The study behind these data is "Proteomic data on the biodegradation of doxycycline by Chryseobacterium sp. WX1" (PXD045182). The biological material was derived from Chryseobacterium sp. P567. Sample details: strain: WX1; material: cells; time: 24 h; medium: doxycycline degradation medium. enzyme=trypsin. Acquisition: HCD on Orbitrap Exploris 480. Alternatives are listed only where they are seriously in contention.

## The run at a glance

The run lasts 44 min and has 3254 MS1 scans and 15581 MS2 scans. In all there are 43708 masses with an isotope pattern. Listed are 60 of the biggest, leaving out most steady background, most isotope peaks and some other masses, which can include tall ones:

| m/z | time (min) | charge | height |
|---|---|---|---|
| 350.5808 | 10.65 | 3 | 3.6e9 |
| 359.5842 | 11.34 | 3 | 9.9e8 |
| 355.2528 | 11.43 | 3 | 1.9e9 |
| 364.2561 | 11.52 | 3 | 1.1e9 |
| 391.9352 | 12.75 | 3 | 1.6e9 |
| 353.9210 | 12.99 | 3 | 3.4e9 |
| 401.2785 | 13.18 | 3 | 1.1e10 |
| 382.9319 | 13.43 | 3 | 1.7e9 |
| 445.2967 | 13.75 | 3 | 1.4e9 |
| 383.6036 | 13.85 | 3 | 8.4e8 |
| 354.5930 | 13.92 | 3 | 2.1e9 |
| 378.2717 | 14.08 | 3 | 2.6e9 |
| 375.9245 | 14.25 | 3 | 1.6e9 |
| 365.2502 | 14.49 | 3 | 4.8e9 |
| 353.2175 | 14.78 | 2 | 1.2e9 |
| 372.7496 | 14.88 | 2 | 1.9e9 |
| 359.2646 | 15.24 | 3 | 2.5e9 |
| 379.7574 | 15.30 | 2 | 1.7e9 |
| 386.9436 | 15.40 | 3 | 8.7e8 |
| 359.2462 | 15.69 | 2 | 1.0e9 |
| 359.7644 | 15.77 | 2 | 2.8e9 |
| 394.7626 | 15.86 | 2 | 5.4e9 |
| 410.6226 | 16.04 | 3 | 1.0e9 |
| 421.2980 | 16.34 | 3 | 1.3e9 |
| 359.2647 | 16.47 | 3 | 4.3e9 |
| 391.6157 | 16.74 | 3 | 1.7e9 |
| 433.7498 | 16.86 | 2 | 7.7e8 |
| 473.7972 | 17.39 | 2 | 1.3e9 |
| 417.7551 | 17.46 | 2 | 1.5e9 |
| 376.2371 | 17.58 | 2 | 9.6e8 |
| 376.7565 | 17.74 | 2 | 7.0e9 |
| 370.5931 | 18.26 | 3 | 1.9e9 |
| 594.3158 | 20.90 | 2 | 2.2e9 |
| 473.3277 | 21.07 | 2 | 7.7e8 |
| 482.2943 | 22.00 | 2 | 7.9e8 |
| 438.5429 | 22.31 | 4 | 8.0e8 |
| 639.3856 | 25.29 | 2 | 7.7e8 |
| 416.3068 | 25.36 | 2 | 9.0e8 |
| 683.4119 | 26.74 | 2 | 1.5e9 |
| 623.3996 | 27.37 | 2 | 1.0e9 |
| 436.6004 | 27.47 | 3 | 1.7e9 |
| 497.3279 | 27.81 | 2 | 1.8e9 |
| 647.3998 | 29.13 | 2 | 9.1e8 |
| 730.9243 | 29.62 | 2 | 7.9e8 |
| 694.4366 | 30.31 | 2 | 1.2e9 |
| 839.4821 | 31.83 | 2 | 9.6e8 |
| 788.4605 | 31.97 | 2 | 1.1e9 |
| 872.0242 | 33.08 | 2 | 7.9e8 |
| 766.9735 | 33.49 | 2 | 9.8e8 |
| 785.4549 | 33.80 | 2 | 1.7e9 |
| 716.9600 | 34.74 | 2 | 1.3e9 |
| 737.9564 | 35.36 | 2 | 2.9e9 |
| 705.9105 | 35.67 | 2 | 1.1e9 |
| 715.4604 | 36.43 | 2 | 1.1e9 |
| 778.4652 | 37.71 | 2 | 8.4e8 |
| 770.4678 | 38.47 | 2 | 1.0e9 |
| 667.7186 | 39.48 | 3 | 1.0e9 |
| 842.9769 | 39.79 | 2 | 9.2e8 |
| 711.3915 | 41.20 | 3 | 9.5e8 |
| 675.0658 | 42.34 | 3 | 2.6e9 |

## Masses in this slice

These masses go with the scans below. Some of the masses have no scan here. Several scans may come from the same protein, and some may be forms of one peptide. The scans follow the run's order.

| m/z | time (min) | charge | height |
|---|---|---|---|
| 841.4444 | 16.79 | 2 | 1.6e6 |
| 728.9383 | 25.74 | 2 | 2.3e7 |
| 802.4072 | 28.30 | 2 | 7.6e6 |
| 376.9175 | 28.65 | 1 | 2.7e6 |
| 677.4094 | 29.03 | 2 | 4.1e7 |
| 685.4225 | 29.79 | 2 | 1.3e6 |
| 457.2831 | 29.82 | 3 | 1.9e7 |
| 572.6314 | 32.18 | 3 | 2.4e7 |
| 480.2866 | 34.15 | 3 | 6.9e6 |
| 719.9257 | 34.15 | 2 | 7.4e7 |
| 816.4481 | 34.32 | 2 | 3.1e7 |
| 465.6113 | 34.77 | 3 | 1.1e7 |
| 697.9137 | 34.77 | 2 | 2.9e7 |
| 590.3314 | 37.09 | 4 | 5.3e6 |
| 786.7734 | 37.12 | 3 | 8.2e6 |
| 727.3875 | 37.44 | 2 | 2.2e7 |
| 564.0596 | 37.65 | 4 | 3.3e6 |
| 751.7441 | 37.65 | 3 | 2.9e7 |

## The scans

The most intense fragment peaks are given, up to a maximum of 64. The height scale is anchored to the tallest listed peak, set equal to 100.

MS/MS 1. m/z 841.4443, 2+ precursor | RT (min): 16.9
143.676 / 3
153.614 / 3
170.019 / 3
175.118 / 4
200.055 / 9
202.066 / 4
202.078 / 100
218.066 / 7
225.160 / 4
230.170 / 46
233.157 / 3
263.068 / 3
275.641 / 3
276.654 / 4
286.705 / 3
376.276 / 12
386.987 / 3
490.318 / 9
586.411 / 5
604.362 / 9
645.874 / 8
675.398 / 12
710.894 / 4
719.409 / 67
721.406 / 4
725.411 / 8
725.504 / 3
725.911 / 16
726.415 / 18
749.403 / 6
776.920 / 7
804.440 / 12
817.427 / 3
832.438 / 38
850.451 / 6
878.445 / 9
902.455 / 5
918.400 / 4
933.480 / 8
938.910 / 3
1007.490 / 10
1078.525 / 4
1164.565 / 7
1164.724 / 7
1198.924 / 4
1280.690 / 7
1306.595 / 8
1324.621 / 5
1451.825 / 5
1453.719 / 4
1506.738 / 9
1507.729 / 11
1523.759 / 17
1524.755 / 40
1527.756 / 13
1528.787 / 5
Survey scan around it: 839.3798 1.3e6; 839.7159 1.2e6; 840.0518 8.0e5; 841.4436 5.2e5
Fragment assignments: 376.276 [y1 +K[TMT6plex]] | 490.318 [y2 +N] | 604.362 [y3 +N] | 675.398 [y4 +A] | 804.440 [y5 +E] | 933.480 [y6 +E] | 645.874 [y7++ +K[TMT6plex]] | 719.409 [y8++ +F] | 776.920 [y9++ +D] | 749.403 [b4] | 878.445 [b5 +E] | 1007.490 [b6 +E] | 1078.525 [b7 +A] | 710.894 [y8-NH3++] | 721.406 [a4] | 850.451 [a5] | 832.438 [p-H2O++] | 230.170 [tag ion]
Proposed peptide: EDFK[TMT6plex]EEANNK[TMT6plex]
Estimated probability: 0.99
Alternative assignments: n/a

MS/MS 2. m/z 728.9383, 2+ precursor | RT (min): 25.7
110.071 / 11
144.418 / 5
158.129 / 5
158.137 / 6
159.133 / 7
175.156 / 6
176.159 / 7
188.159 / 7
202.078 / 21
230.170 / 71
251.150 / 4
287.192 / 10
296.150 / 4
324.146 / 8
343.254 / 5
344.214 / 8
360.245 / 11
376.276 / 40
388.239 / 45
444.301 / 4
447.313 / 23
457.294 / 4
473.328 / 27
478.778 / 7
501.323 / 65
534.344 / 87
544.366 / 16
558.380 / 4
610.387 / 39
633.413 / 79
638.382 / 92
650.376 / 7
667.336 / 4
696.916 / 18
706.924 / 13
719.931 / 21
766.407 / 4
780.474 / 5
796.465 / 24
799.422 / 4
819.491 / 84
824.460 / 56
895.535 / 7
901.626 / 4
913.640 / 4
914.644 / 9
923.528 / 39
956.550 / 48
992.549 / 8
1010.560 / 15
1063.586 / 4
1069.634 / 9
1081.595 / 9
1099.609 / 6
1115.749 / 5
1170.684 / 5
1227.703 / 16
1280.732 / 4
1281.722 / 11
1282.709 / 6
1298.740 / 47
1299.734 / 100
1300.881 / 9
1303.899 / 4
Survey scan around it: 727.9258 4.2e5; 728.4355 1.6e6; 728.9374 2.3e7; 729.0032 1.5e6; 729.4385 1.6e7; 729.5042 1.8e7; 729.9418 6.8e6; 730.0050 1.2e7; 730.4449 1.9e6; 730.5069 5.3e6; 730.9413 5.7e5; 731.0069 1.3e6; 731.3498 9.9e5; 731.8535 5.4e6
Fragment assignments: 376.276 [y1 +K[TMT6plex]] | 447.313 [y2 +A] | 534.344 [y3 +S] | 633.413 [y4 +V] | 819.491 [y5 +W] | 956.550 [y6 +H] | 478.778 [y6++] | 1069.634 [y7 +L] | 1170.684 [y8 +T] | 287.192 [b1 +[TMT6plex]-G] | 388.239 [b2 +T] | 501.323 [b3 +L] | 638.382 [b4 +H] | 824.460 [b5 +W] | 923.528 [b6 +V] | 1010.560 [b7 +S] | 1081.595 [b8 +A] | 992.549 [b7-H2O] | 1063.586 [b8-H2O] | 360.245 [a2] | 473.328 [a3] | 610.387 [a4] | 796.465 [a5] | 895.535 [a6] | 719.931 [p-H2O++] | 251.150 [int LH] | 296.150 [int HW-CO] | 324.146 [int HW] | 110.071 [immonium H] | 230.170 [tag ion]
Proposed peptide: [TMT6plex]-GTLHWVSAK[TMT6plex]
Estimated probability: 0.60
Alternative assignments: [TMT6plex]-GTIHWVSAK[TMT6plex] (0.35)
Leucine and isoleucine cannot be told apart here.

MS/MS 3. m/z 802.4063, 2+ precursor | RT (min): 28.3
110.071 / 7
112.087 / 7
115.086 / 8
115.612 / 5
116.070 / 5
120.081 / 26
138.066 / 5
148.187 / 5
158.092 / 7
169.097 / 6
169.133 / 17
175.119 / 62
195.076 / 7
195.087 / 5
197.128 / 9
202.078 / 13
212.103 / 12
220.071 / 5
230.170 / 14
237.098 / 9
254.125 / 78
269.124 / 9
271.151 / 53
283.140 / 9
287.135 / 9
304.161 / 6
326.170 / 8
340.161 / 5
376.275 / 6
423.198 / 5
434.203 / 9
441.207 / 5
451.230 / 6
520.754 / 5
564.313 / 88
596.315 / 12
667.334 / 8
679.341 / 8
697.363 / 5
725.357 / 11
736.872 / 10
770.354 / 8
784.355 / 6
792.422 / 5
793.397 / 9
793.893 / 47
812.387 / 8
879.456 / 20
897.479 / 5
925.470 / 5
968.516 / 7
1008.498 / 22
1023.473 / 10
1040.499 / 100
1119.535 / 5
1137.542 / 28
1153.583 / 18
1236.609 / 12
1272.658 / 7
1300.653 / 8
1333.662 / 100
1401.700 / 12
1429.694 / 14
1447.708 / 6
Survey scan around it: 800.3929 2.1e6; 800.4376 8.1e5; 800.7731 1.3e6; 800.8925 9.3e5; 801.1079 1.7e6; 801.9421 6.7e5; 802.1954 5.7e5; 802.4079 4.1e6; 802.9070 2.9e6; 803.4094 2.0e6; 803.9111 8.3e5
Fragment assignments: 175.119 [y1 +R] | 304.161 [y2 +E] | 451.230 [y3 +F] | 564.313 [y4 +L] | 679.341 [y5 +D] | 792.422 [y6 +L] | 879.456 [y7 +S] | 1008.498 [y8 +E] | 1137.542 [y9 +E] | 1236.609 [y10 +V] | 1333.662 [y11 +P] | 667.334 [y11++] | 271.151 [b2 +NR] | 596.315 [b5 +PVE] | 725.357 [b6 +E] | 812.387 [b7 +S] | 925.470 [b8 +L] | 1040.499 [b9 +D] | 520.754 [b9++] | 1153.583 [b10 +L] | 1300.653 [b11 +F] | 1429.694 [b12 +E] | 158.092 [y1-NH3] | 287.135 [y2-NH3] | 434.203 [y3-NH3] | 1119.535 [y9-H2O] | 736.872 [y12-NH3++] | 254.125 [b2-NH3] | 1023.473 [b9-NH3] | 697.363 [a6] | 897.479 [a8] | 1272.658 [a11] | 1401.700 [a12] | 793.397 [p-H2O++] | 793.893 [p-NH3++] | 169.133 [int PV-CO] | 197.128 [int PV] | 326.170 [int PVE] | 112.087 [immonium R-NH3] | 120.081 [immonium F]
Proposed peptide: NRPVEESLDLFER
Estimated probability: 0.99
Alternative assignments: n/a

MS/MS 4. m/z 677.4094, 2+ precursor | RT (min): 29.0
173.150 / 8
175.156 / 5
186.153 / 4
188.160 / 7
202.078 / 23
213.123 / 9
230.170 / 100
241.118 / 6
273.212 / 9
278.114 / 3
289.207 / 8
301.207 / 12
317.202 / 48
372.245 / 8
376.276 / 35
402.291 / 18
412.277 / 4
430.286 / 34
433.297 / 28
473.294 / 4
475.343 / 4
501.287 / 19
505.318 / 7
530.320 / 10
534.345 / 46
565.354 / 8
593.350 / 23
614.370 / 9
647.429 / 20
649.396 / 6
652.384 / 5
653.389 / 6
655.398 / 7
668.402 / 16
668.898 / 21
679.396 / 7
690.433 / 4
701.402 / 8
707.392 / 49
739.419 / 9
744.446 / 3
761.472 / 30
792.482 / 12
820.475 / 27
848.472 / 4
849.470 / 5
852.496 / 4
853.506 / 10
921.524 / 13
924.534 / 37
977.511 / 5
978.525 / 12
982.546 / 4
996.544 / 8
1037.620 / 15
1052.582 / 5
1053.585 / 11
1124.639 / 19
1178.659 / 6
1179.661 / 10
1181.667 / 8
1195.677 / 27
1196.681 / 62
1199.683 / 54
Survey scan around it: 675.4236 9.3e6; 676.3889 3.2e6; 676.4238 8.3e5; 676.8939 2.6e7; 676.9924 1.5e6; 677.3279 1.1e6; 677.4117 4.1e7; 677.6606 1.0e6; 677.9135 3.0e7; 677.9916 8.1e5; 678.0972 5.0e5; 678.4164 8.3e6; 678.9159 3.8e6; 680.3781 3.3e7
Fragment assignments: 376.276 [y1 +K[TMT6plex]] | 433.297 [y2 +G] | 534.345 [y3 +T] | 647.429 [y4 +I] | 761.472 [y5 +N] | 924.534 [y6 +Y] | 1037.620 [y7 +I] | 317.202 [b1 +[TMT6plex]-S] | 430.286 [b2 +I] | 593.350 [b3 +Y] | 707.392 [b4 +N] | 820.475 [b5 +I] | 921.524 [b6 +T] | 744.446 [y5-NH3] | 412.277 [b2-H2O] | 289.207 [a1] | 402.291 [a2] | 565.354 [a3] | 679.396 [a4] | 792.482 [a5] | 668.402 [p-H2O++] | 668.898 [p-NH3++] | 278.114 [int YN] | 230.170 [tag ion]
Proposed peptide: [TMT6plex]-SIYNITGK[TMT6plex]
Estimated probability: 0.99
Alternative assignments: n/a

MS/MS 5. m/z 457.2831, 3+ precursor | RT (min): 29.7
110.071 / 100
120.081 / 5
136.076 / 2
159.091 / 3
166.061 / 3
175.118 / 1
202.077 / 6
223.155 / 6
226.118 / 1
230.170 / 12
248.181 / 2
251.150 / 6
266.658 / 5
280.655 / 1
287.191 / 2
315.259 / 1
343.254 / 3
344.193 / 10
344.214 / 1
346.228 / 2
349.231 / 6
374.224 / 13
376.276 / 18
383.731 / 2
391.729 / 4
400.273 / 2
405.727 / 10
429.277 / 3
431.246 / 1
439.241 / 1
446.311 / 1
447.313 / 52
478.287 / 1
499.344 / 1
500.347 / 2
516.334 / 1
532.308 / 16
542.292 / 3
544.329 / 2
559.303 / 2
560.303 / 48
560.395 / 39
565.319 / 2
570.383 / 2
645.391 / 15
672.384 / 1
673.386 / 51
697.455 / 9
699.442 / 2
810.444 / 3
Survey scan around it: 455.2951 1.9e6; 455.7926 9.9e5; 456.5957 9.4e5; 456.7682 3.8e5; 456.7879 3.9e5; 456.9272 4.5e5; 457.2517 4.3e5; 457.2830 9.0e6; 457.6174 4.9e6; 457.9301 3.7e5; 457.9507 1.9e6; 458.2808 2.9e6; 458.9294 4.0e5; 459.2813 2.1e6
Fragment assignments: 376.276 [y1 +K[TMT6plex]] | 447.313 [y2 +A] | 560.395 [y3 +L] | 697.455 [y4 +H] | 349.231 [y4++] | 287.191 [b1 +[TMT6plex]-G] | 374.224 [b2 +S] | 560.303 [b3 +W] | 673.386 [b4 +I] | 810.444 [b5 +H] | 405.727 [b5++] | 542.292 [b3-H2O] | 346.228 [a2] | 532.308 [a3] | 645.391 [a4] | 223.155 [int IH-CO] | 251.150 [int IH] | 110.071 [immonium H] | 159.091 [immonium W] | 230.170 [tag ion]
Proposed peptide: [TMT6plex]-GSWIHLAK[TMT6plex]
Estimated probability: 0.99
Alternative assignments: n/a

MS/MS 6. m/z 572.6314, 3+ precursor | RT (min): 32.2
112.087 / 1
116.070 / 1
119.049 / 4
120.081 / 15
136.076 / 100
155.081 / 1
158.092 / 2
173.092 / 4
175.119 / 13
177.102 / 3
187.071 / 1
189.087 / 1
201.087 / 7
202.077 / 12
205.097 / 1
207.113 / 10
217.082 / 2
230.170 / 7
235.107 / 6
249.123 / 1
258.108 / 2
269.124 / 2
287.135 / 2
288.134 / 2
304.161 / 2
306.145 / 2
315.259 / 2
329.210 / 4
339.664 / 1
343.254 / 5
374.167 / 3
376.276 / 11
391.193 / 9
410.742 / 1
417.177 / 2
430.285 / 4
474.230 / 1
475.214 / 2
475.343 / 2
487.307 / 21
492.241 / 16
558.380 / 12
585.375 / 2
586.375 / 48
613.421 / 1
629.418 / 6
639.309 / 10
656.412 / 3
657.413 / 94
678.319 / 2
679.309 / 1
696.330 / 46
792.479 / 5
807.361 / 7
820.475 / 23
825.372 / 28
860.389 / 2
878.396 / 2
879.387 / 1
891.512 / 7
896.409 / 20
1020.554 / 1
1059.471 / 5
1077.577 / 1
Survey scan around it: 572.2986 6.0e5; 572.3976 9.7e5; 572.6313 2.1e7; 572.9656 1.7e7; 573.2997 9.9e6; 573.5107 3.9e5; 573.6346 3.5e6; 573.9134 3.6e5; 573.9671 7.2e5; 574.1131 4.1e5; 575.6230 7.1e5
Fragment assignments: 175.119 [y1 +R] | 304.161 [y2 +E] | 391.193 [y3 +S] | 492.241 [y4 +T] | 639.309 [y5 +F] | 696.330 [y6 +G] | 825.372 [y7 +E] | 896.409 [y8 +A] | 1059.471 [y9 +Y] | 343.254 [b1 +[TMT6plex]-L] | 430.285 [b2 +S] | 487.307 [b3 +G] | 586.375 [b4 +V] | 657.413 [b5 +A] | 820.475 [b6 +Y] | 891.512 [b7 +A] | 1020.554 [b8 +E] | 1077.577 [b9 +G] | 158.092 [y1-NH3] | 287.135 [y2-NH3] | 374.167 [y3-NH3] | 474.230 [y4-H2O] | 475.214 [y4-NH3] | 678.319 [y6-H2O] | 679.309 [y6-NH3] | 339.664 [y6-H2O++] | 807.361 [y7-H2O] | 878.396 [y8-H2O] | 879.387 [y8-NH3] | 315.259 [a1] | 558.380 [a4] | 629.418 [a5] | 792.479 [a6] | 173.092 [int AE-CO] | 177.102 [int GF-CO] | 187.071 [int EG] | 189.087 [int TS] | 201.087 [int AE] | 205.097 [int GF] | 207.113 [int AY-CO] | 217.082 [int SE] | 235.107 [int AY] | 249.123 [int FT] | 258.108 [int AEG] | 306.145 [int AYA] | 112.087 [immonium R-NH3] | 120.081 [immonium F] | 136.076 [immonium Y] | 230.170 [tag ion]
Proposed peptide: [TMT6plex]-LSGVAYAEGFTSER
Estimated probability: 0.99
Alternative assignments: n/a

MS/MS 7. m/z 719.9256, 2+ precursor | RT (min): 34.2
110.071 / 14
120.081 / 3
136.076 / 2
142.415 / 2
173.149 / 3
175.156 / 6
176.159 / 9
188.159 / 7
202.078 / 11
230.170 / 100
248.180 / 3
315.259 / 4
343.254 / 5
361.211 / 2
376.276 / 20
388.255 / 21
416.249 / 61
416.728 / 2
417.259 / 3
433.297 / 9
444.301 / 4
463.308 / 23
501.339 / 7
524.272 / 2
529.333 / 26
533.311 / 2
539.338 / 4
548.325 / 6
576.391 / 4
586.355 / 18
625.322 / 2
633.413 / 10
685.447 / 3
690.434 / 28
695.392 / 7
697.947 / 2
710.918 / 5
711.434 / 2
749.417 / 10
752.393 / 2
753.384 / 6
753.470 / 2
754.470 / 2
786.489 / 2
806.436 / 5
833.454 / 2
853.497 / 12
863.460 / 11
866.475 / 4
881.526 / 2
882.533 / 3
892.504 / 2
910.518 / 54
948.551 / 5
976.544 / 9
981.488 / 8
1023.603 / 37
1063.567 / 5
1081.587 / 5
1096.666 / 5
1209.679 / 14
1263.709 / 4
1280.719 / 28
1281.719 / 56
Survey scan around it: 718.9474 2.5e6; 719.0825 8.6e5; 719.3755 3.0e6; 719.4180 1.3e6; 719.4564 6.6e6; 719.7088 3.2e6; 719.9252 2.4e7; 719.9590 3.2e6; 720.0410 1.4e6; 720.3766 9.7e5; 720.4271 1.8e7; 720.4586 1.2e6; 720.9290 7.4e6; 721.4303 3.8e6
Fragment assignments: 376.276 [y1 +K[TMT6plex]] | 463.308 [y2 +S] | 576.391 [y3 +I] | 633.413 [y4 +G] | 690.434 [y5 +G] | 853.497 [y6 +Y] | 910.518 [y7 +G] | 1023.603 [y8 +I] | 416.249 [b1 +[TMT6plex]-W] | 529.333 [b2 +I] | 586.355 [b3 +G] | 749.417 [b4 +Y] | 806.436 [b5 +G] | 863.460 [b6 +G] | 976.544 [b7 +I] | 1063.567 [b8 +S] | 892.504 [y7-H2O] | 388.255 [a1] | 501.339 [a2] | 948.551 [a7] | 710.918 [p-H2O++] | 136.076 [immonium Y] | 230.170 [tag ion]
Proposed peptide: [TMT6plex]-WIGYGGISK[TMT6plex]
Estimated probability: 0.99
Alternative assignments: n/a

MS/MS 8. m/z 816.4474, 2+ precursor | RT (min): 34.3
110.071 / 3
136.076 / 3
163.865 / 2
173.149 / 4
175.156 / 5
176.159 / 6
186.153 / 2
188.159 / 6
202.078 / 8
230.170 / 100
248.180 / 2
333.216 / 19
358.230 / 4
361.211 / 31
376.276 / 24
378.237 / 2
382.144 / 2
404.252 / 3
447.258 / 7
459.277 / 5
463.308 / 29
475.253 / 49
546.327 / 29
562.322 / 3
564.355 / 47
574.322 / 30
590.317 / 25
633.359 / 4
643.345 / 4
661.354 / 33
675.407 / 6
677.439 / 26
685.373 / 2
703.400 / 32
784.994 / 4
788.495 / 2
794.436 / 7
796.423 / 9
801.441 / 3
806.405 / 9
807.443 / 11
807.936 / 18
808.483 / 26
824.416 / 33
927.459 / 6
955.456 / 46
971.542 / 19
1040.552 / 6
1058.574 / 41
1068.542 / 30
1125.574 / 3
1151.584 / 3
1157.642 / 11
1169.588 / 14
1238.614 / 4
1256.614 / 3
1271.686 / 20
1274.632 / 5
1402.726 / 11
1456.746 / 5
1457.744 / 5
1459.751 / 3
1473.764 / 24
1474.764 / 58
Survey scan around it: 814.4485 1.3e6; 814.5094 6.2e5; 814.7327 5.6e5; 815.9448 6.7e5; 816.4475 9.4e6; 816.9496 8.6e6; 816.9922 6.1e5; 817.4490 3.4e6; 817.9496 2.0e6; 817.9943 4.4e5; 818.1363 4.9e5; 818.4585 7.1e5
Fragment assignments: 376.276 [y1 +K[TMT6plex]] | 463.308 [y2 +S] | 564.355 [y3 +T] | 677.439 [y4 +I] | 808.483 [y5 +M] | 971.542 [y6 +Y] | 1058.574 [y7 +S] | 1157.642 [y8 +V] | 1271.686 [y9 +N] | 361.211 [b1 +[TMT6plex]-M] | 475.253 [b2 +N] | 574.322 [b3 +V] | 661.354 [b4 +S] | 824.416 [b5 +Y] | 955.456 [b6 +M] | 1068.542 [b7 +I] | 1169.588 [b8 +T] | 1256.614 [b9 +S] | 643.345 [b4-H2O] | 806.405 [b5-H2O] | 1151.584 [b8-H2O] | 1238.614 [b9-H2O] | 333.216 [a1] | 447.258 [a2] | 546.327 [a3] | 633.359 [a4] | 796.423 [a5] | 927.459 [a6] | 1040.552 [a7] | 807.443 [p-H2O++] | 807.936 [p-NH3++] | 382.144 [int SYM] | 136.076 [immonium Y] | 230.170 [tag ion]
Proposed peptide: [TMT6plex]-MNVSYMITSK[TMT6plex]
Estimated probability: 0.99
Alternative assignments: n/a

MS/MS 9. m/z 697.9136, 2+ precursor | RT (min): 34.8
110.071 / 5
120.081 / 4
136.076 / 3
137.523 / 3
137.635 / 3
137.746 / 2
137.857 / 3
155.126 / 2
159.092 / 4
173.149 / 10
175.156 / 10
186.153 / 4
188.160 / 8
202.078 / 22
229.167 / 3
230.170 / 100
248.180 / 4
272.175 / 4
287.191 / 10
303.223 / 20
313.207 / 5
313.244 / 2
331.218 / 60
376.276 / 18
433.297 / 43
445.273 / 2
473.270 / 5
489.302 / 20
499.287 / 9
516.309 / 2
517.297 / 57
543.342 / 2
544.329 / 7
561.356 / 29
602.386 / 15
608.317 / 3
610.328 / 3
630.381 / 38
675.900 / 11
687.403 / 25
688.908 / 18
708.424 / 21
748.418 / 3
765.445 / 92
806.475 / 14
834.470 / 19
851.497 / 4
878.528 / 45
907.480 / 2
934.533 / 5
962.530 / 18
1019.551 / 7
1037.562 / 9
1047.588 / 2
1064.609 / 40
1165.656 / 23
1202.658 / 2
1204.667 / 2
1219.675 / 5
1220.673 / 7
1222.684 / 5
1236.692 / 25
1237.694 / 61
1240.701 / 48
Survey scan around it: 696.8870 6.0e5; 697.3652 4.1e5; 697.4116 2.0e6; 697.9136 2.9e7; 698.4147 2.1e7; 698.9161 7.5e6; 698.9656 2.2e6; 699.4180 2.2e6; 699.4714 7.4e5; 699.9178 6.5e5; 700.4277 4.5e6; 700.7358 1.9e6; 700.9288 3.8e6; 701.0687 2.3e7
Fragment assignments: 376.276 [y1 +K[TMT6plex]] | 433.297 [y2 +G] | 561.356 [y3 +Q] | 708.424 [y4 +F] | 765.445 [y5 +G] | 878.528 [y6 +L] | 1064.609 [y7 +W] | 331.218 [b1 +[TMT6plex]-T] | 517.297 [b2 +W] | 630.381 [b3 +L] | 687.403 [b4 +G] | 834.470 [b5 +F] | 962.530 [b6 +Q] | 1019.551 [b7 +G] | 543.342 [y3-H2O] | 544.329 [y3-NH3] | 748.418 [y5-NH3] | 1047.588 [y7-NH3] | 499.287 [b2-H2O] | 303.223 [a1] | 489.302 [a2] | 602.386 [a3] | 806.475 [a5] | 934.533 [a6] | 688.908 [p-H2O++] | 120.081 [immonium F] | 159.092 [immonium W] | 230.170 [tag ion]
Proposed peptide: [TMT6plex]-TWLGFQGK[TMT6plex]
Estimated probability: 0.99
Alternative assignments: n/a

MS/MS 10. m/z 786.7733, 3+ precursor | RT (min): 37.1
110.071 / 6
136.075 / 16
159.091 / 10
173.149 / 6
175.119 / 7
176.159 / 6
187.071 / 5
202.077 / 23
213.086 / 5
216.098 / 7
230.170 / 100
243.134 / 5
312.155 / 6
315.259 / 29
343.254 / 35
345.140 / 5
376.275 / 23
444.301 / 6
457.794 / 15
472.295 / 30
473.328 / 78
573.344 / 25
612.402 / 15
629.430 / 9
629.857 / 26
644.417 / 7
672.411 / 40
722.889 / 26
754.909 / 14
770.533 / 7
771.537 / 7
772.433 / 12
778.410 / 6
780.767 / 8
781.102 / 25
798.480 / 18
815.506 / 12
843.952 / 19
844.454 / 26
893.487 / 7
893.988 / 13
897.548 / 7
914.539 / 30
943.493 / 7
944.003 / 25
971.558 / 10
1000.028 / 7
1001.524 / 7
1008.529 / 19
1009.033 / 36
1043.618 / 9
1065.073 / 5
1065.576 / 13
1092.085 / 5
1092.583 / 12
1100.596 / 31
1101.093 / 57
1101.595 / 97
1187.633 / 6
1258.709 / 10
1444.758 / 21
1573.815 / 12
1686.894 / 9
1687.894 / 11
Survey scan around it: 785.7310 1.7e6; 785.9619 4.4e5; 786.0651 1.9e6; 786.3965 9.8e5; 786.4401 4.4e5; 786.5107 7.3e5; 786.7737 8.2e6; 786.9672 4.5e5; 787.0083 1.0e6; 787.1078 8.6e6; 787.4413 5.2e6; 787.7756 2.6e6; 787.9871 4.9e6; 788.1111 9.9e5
Fragment assignments: 376.275 [y1 +K[TMT6plex]] | 473.328 [y2 +P] | 629.430 [y3 +R] | 815.506 [y4 +W] | 457.794 [y5++ +V] | 1043.618 [y6 +E] | 1258.709 [y8 +SQ] | 629.857 [y8++] | 722.889 [y10++ +GE] | 1573.815 [y11 +E] | 1686.894 [y12 +L] | 843.952 [y12++] | 893.487 [y13++ +V] | 944.003 [y14++ +T] | 1008.529 [y15++ +E] | 343.254 [b1 +[TMT6plex]-I] | 472.295 [b2 +E] | 573.344 [b3 +T] | 672.411 [b4 +V] | 914.539 [b6 +LE] | 971.558 [b7 +G] | 1100.596 [b8 +E] | 1187.633 [b9 +S] | 943.493 [b14++] | 612.402 [y3-NH3] | 798.480 [y4-NH3] | 897.548 [y5-NH3] | 778.410 [y11-H2O++] | 315.259 [a1] | 444.301 [a2] | 644.417 [a4] | 780.767 [p-H2O+++] | 781.102 [p-NH3+++] | 187.071 [int EG] | 216.098 [int SQ] | 243.134 [int LE] | 345.140 [int ESQ] | 159.091 [immonium W] | 230.170 [tag ion] | 844.454 [y12++ M+1] | 893.988 [y13++ M+1] | 1009.033 [y15++ M+1] | 1687.894 [y12 M+1]
Proposed peptide: [TMT6plex]-IETVLEGESQEVWRPK[TMT6plex]
Estimated probability: 0.99
Alternative assignments: n/a

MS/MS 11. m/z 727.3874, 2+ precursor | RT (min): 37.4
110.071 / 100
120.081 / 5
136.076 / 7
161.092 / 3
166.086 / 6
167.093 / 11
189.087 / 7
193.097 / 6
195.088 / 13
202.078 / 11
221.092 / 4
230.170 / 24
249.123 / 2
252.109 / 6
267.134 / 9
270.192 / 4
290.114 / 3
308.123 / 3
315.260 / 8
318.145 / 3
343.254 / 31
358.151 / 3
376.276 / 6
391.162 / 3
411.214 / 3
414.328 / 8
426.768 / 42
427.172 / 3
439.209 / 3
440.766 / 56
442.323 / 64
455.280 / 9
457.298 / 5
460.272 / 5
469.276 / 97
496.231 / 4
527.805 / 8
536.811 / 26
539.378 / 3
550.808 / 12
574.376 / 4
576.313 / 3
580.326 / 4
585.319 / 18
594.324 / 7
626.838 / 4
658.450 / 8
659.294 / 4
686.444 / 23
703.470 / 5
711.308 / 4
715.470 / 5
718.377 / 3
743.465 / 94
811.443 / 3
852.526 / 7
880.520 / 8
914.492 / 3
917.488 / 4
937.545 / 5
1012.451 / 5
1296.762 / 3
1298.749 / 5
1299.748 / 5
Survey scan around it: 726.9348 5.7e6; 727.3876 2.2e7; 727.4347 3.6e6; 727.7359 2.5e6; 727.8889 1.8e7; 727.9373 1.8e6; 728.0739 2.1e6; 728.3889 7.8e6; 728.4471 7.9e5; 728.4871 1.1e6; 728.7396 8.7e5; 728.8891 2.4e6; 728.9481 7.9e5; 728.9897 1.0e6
Fragment assignments: 166.086 [y1 +F] | 267.134 [y2 +T] | 711.308 [y6] | 1012.451 [y9 +PFG] | 343.254 [b1 +[TMT6plex]-I] | 442.323 [b2 +V] | 539.378 [b3 +P] | 686.444 [b4 +F] | 743.465 [b5 +G] | 880.520 [b6 +H] | 440.766 [b6++] | 937.545 [b7 +G] | 469.276 [b7++] | 550.808 [b8++ +Y] | 594.324 [b9++ +S] | 249.123 [y2-H2O] | 460.272 [b7-H2O++] | 585.319 [b9-H2O++] | 315.260 [a1] | 414.328 [a2] | 658.450 [a4] | 715.470 [a5] | 852.526 [a6] | 718.377 [p-H2O++] | 161.092 [int ST-CO] | 167.093 [int GH-CO] | 189.087 [int ST] | 193.097 [int GY-CO] | 195.088 [int GH] | 221.092 [int GY] | 252.109 [int GHG] | 290.114 [int GYS-H2O] | 308.123 [int GYS] | 358.151 [int HGY] | 439.209 [int PFGH] | 496.231 [int PFGHG] | 659.294 [int PFGHGY] | 110.071 [immonium H] | 120.081 [immonium F] | 136.076 [immonium Y] | 230.170 [tag ion]
Proposed peptide: [TMT6plex]-IVPFGHGYSTF
Estimated probability: 0.99
Alternative assignments: n/a

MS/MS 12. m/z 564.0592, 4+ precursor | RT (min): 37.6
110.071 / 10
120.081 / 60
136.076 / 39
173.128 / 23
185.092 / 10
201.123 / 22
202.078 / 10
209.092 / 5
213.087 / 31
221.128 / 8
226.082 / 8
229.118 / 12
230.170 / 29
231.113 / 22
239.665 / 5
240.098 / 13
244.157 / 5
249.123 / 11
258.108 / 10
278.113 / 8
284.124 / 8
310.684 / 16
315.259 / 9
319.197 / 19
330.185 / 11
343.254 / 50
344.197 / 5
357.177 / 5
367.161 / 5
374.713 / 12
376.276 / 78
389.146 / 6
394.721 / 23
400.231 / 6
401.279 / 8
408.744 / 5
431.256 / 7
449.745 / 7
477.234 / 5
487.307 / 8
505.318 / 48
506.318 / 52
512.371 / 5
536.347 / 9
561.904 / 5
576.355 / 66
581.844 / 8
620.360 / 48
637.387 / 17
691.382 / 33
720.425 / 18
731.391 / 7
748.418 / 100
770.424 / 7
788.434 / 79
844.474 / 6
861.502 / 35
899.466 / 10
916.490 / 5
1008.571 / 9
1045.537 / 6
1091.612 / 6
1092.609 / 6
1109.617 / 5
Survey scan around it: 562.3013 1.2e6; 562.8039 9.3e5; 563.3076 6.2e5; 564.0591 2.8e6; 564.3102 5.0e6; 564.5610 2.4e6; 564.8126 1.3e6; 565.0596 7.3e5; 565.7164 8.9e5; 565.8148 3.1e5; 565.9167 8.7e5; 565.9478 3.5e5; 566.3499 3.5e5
Fragment assignments: 376.276 [y1 +K[TMT6plex]] | 505.318 [y2 +E] | 576.355 [y3 +A] | 691.382 [y4 +D] | 788.434 [y5 +P] | 394.721 [y5++] | 916.490 [y6 +Q] | 1045.537 [y7 +E] | 343.254 [b1 +[TMT6plex]-I] | 506.318 [b2 +Y] | 620.360 [b3 +N] | 748.418 [b4 +Q] | 861.502 [b5 +L] | 1008.571 [b6 +F] | 1109.617 [b7 +T] | 487.307 [y2-H2O] | 244.157 [y2-H2O++] | 770.424 [y5-H2O] | 899.466 [y6-NH3] | 449.745 [y6-H2O++] | 731.391 [b4-NH3] | 844.474 [b5-NH3] | 1091.612 [b7-H2O] | 315.259 [a1] | 720.425 [a4] | 173.128 [int TV-CO] | 185.092 [int PD-CO] | 201.123 [int TV] | 213.087 [int PD] | 221.128 [int FT-CO] | 229.118 [int VE] | 231.113 [int FT-H2O] | 240.098 [int EQ-H2O] | 249.123 [int FT] | 258.108 [int EQ] | 278.113 [int YN] | 284.124 [int PDA] | 357.177 [int VEQ] | 477.234 [int FTVE] | 120.081 [immonium F] | 136.076 [immonium Y] | 230.170 [tag ion] | 1092.609 [b7-H2O M+1]
Proposed peptide: [TMT6plex]-IYNQLFTVEQPDAEK[TMT6plex]
Estimated probability: 0.99
Alternative assignments: n/a

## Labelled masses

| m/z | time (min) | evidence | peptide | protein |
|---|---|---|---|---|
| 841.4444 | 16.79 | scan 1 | EDFK[TMT6plex]EEANNK[TMT6plex] | Glutamine--tRNA ligase (A0A411DJ36) |
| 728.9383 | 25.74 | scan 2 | [TMT6plex]-GTLHWVSAK[TMT6plex] (I or L uncertain) | Glutamine--tRNA ligase (A0A411DJ36) |
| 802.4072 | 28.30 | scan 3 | NRPVEESLDLFER | Glutamine--tRNA ligase (A0A411DJ36) |
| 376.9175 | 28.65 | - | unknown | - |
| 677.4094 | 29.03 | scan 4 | [TMT6plex]-SIYNITGK[TMT6plex] | beta-N-acetylhexosaminidase (A0A411DLK2) |
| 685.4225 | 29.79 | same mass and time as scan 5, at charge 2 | [TMT6plex]-GSWIHLAK[TMT6plex] | beta-N-acetylhexosaminidase (A0A411DLK2) |
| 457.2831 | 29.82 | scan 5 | [TMT6plex]-GSWIHLAK[TMT6plex] | beta-N-acetylhexosaminidase (A0A411DLK2) |
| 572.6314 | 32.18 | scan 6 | [TMT6plex]-LSGVAYAEGFTSER | bshB1 |
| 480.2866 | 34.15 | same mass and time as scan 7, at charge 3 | [TMT6plex]-WIGYGGISK[TMT6plex] | lspA |
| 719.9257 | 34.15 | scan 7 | [TMT6plex]-WIGYGGISK[TMT6plex] | lspA |
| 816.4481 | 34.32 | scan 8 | [TMT6plex]-MNVSYMITSK[TMT6plex] | Glutamine--tRNA ligase (A0A411DJ36) |
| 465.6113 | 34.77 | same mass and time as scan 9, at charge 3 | [TMT6plex]-TWLGFQGK[TMT6plex] | beta-N-acetylhexosaminidase (A0A411DLK2) |
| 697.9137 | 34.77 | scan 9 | [TMT6plex]-TWLGFQGK[TMT6plex] | beta-N-acetylhexosaminidase (A0A411DLK2) |
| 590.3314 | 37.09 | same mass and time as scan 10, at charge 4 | [TMT6plex]-IETVLEGESQEVWRPK[TMT6plex] | bshB1 |
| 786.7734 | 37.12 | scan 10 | [TMT6plex]-IETVLEGESQEVWRPK[TMT6plex] | bshB1 |
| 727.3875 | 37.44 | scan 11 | [TMT6plex]-IVPFGHGYSTF | lspA |
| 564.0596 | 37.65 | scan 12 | [TMT6plex]-IYNQLFTVEQPDAEK[TMT6plex] | Glutamine--tRNA ligase (A0A411DJ36) |
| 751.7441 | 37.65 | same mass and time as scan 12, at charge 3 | [TMT6plex]-IYNQLFTVEQPDAEK[TMT6plex] | Glutamine--tRNA ligase (A0A411DJ36) |

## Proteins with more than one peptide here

- Scans 1, 2, 3, 8 and 12: 5 peptides of Glutamine--tRNA ligase (EU348_03950, A0A411DJ36, Chryseobacterium indologenes). These scans cover residues 147-159, 263-272, 393-402, 459-467 and 476-490 of its 557 residues.
- Scans 4, 5 and 9: 3 peptides of beta-N-acetylhexosaminidase (EU348_08710, A0A411DLK2, Chryseobacterium indologenes). These scans cover residues 523-530, 640-647 and 673-680 of its 754 residues.
- Scans 6 and 10: 2 peptides of Bacillithiol biosynthesis deacetylase BshB1 (bshB1, A0A411DHX9, Chryseobacterium indologenes). These scans cover residues 131-146 and 214-227 of its 239 residues.
- Scans 7 and 11: 2 peptides of Lipoprotein signal peptidase (lspA, A0A411DNU8, Chryseobacterium indologenes). These scans cover residues 129-148 of its 213 residues.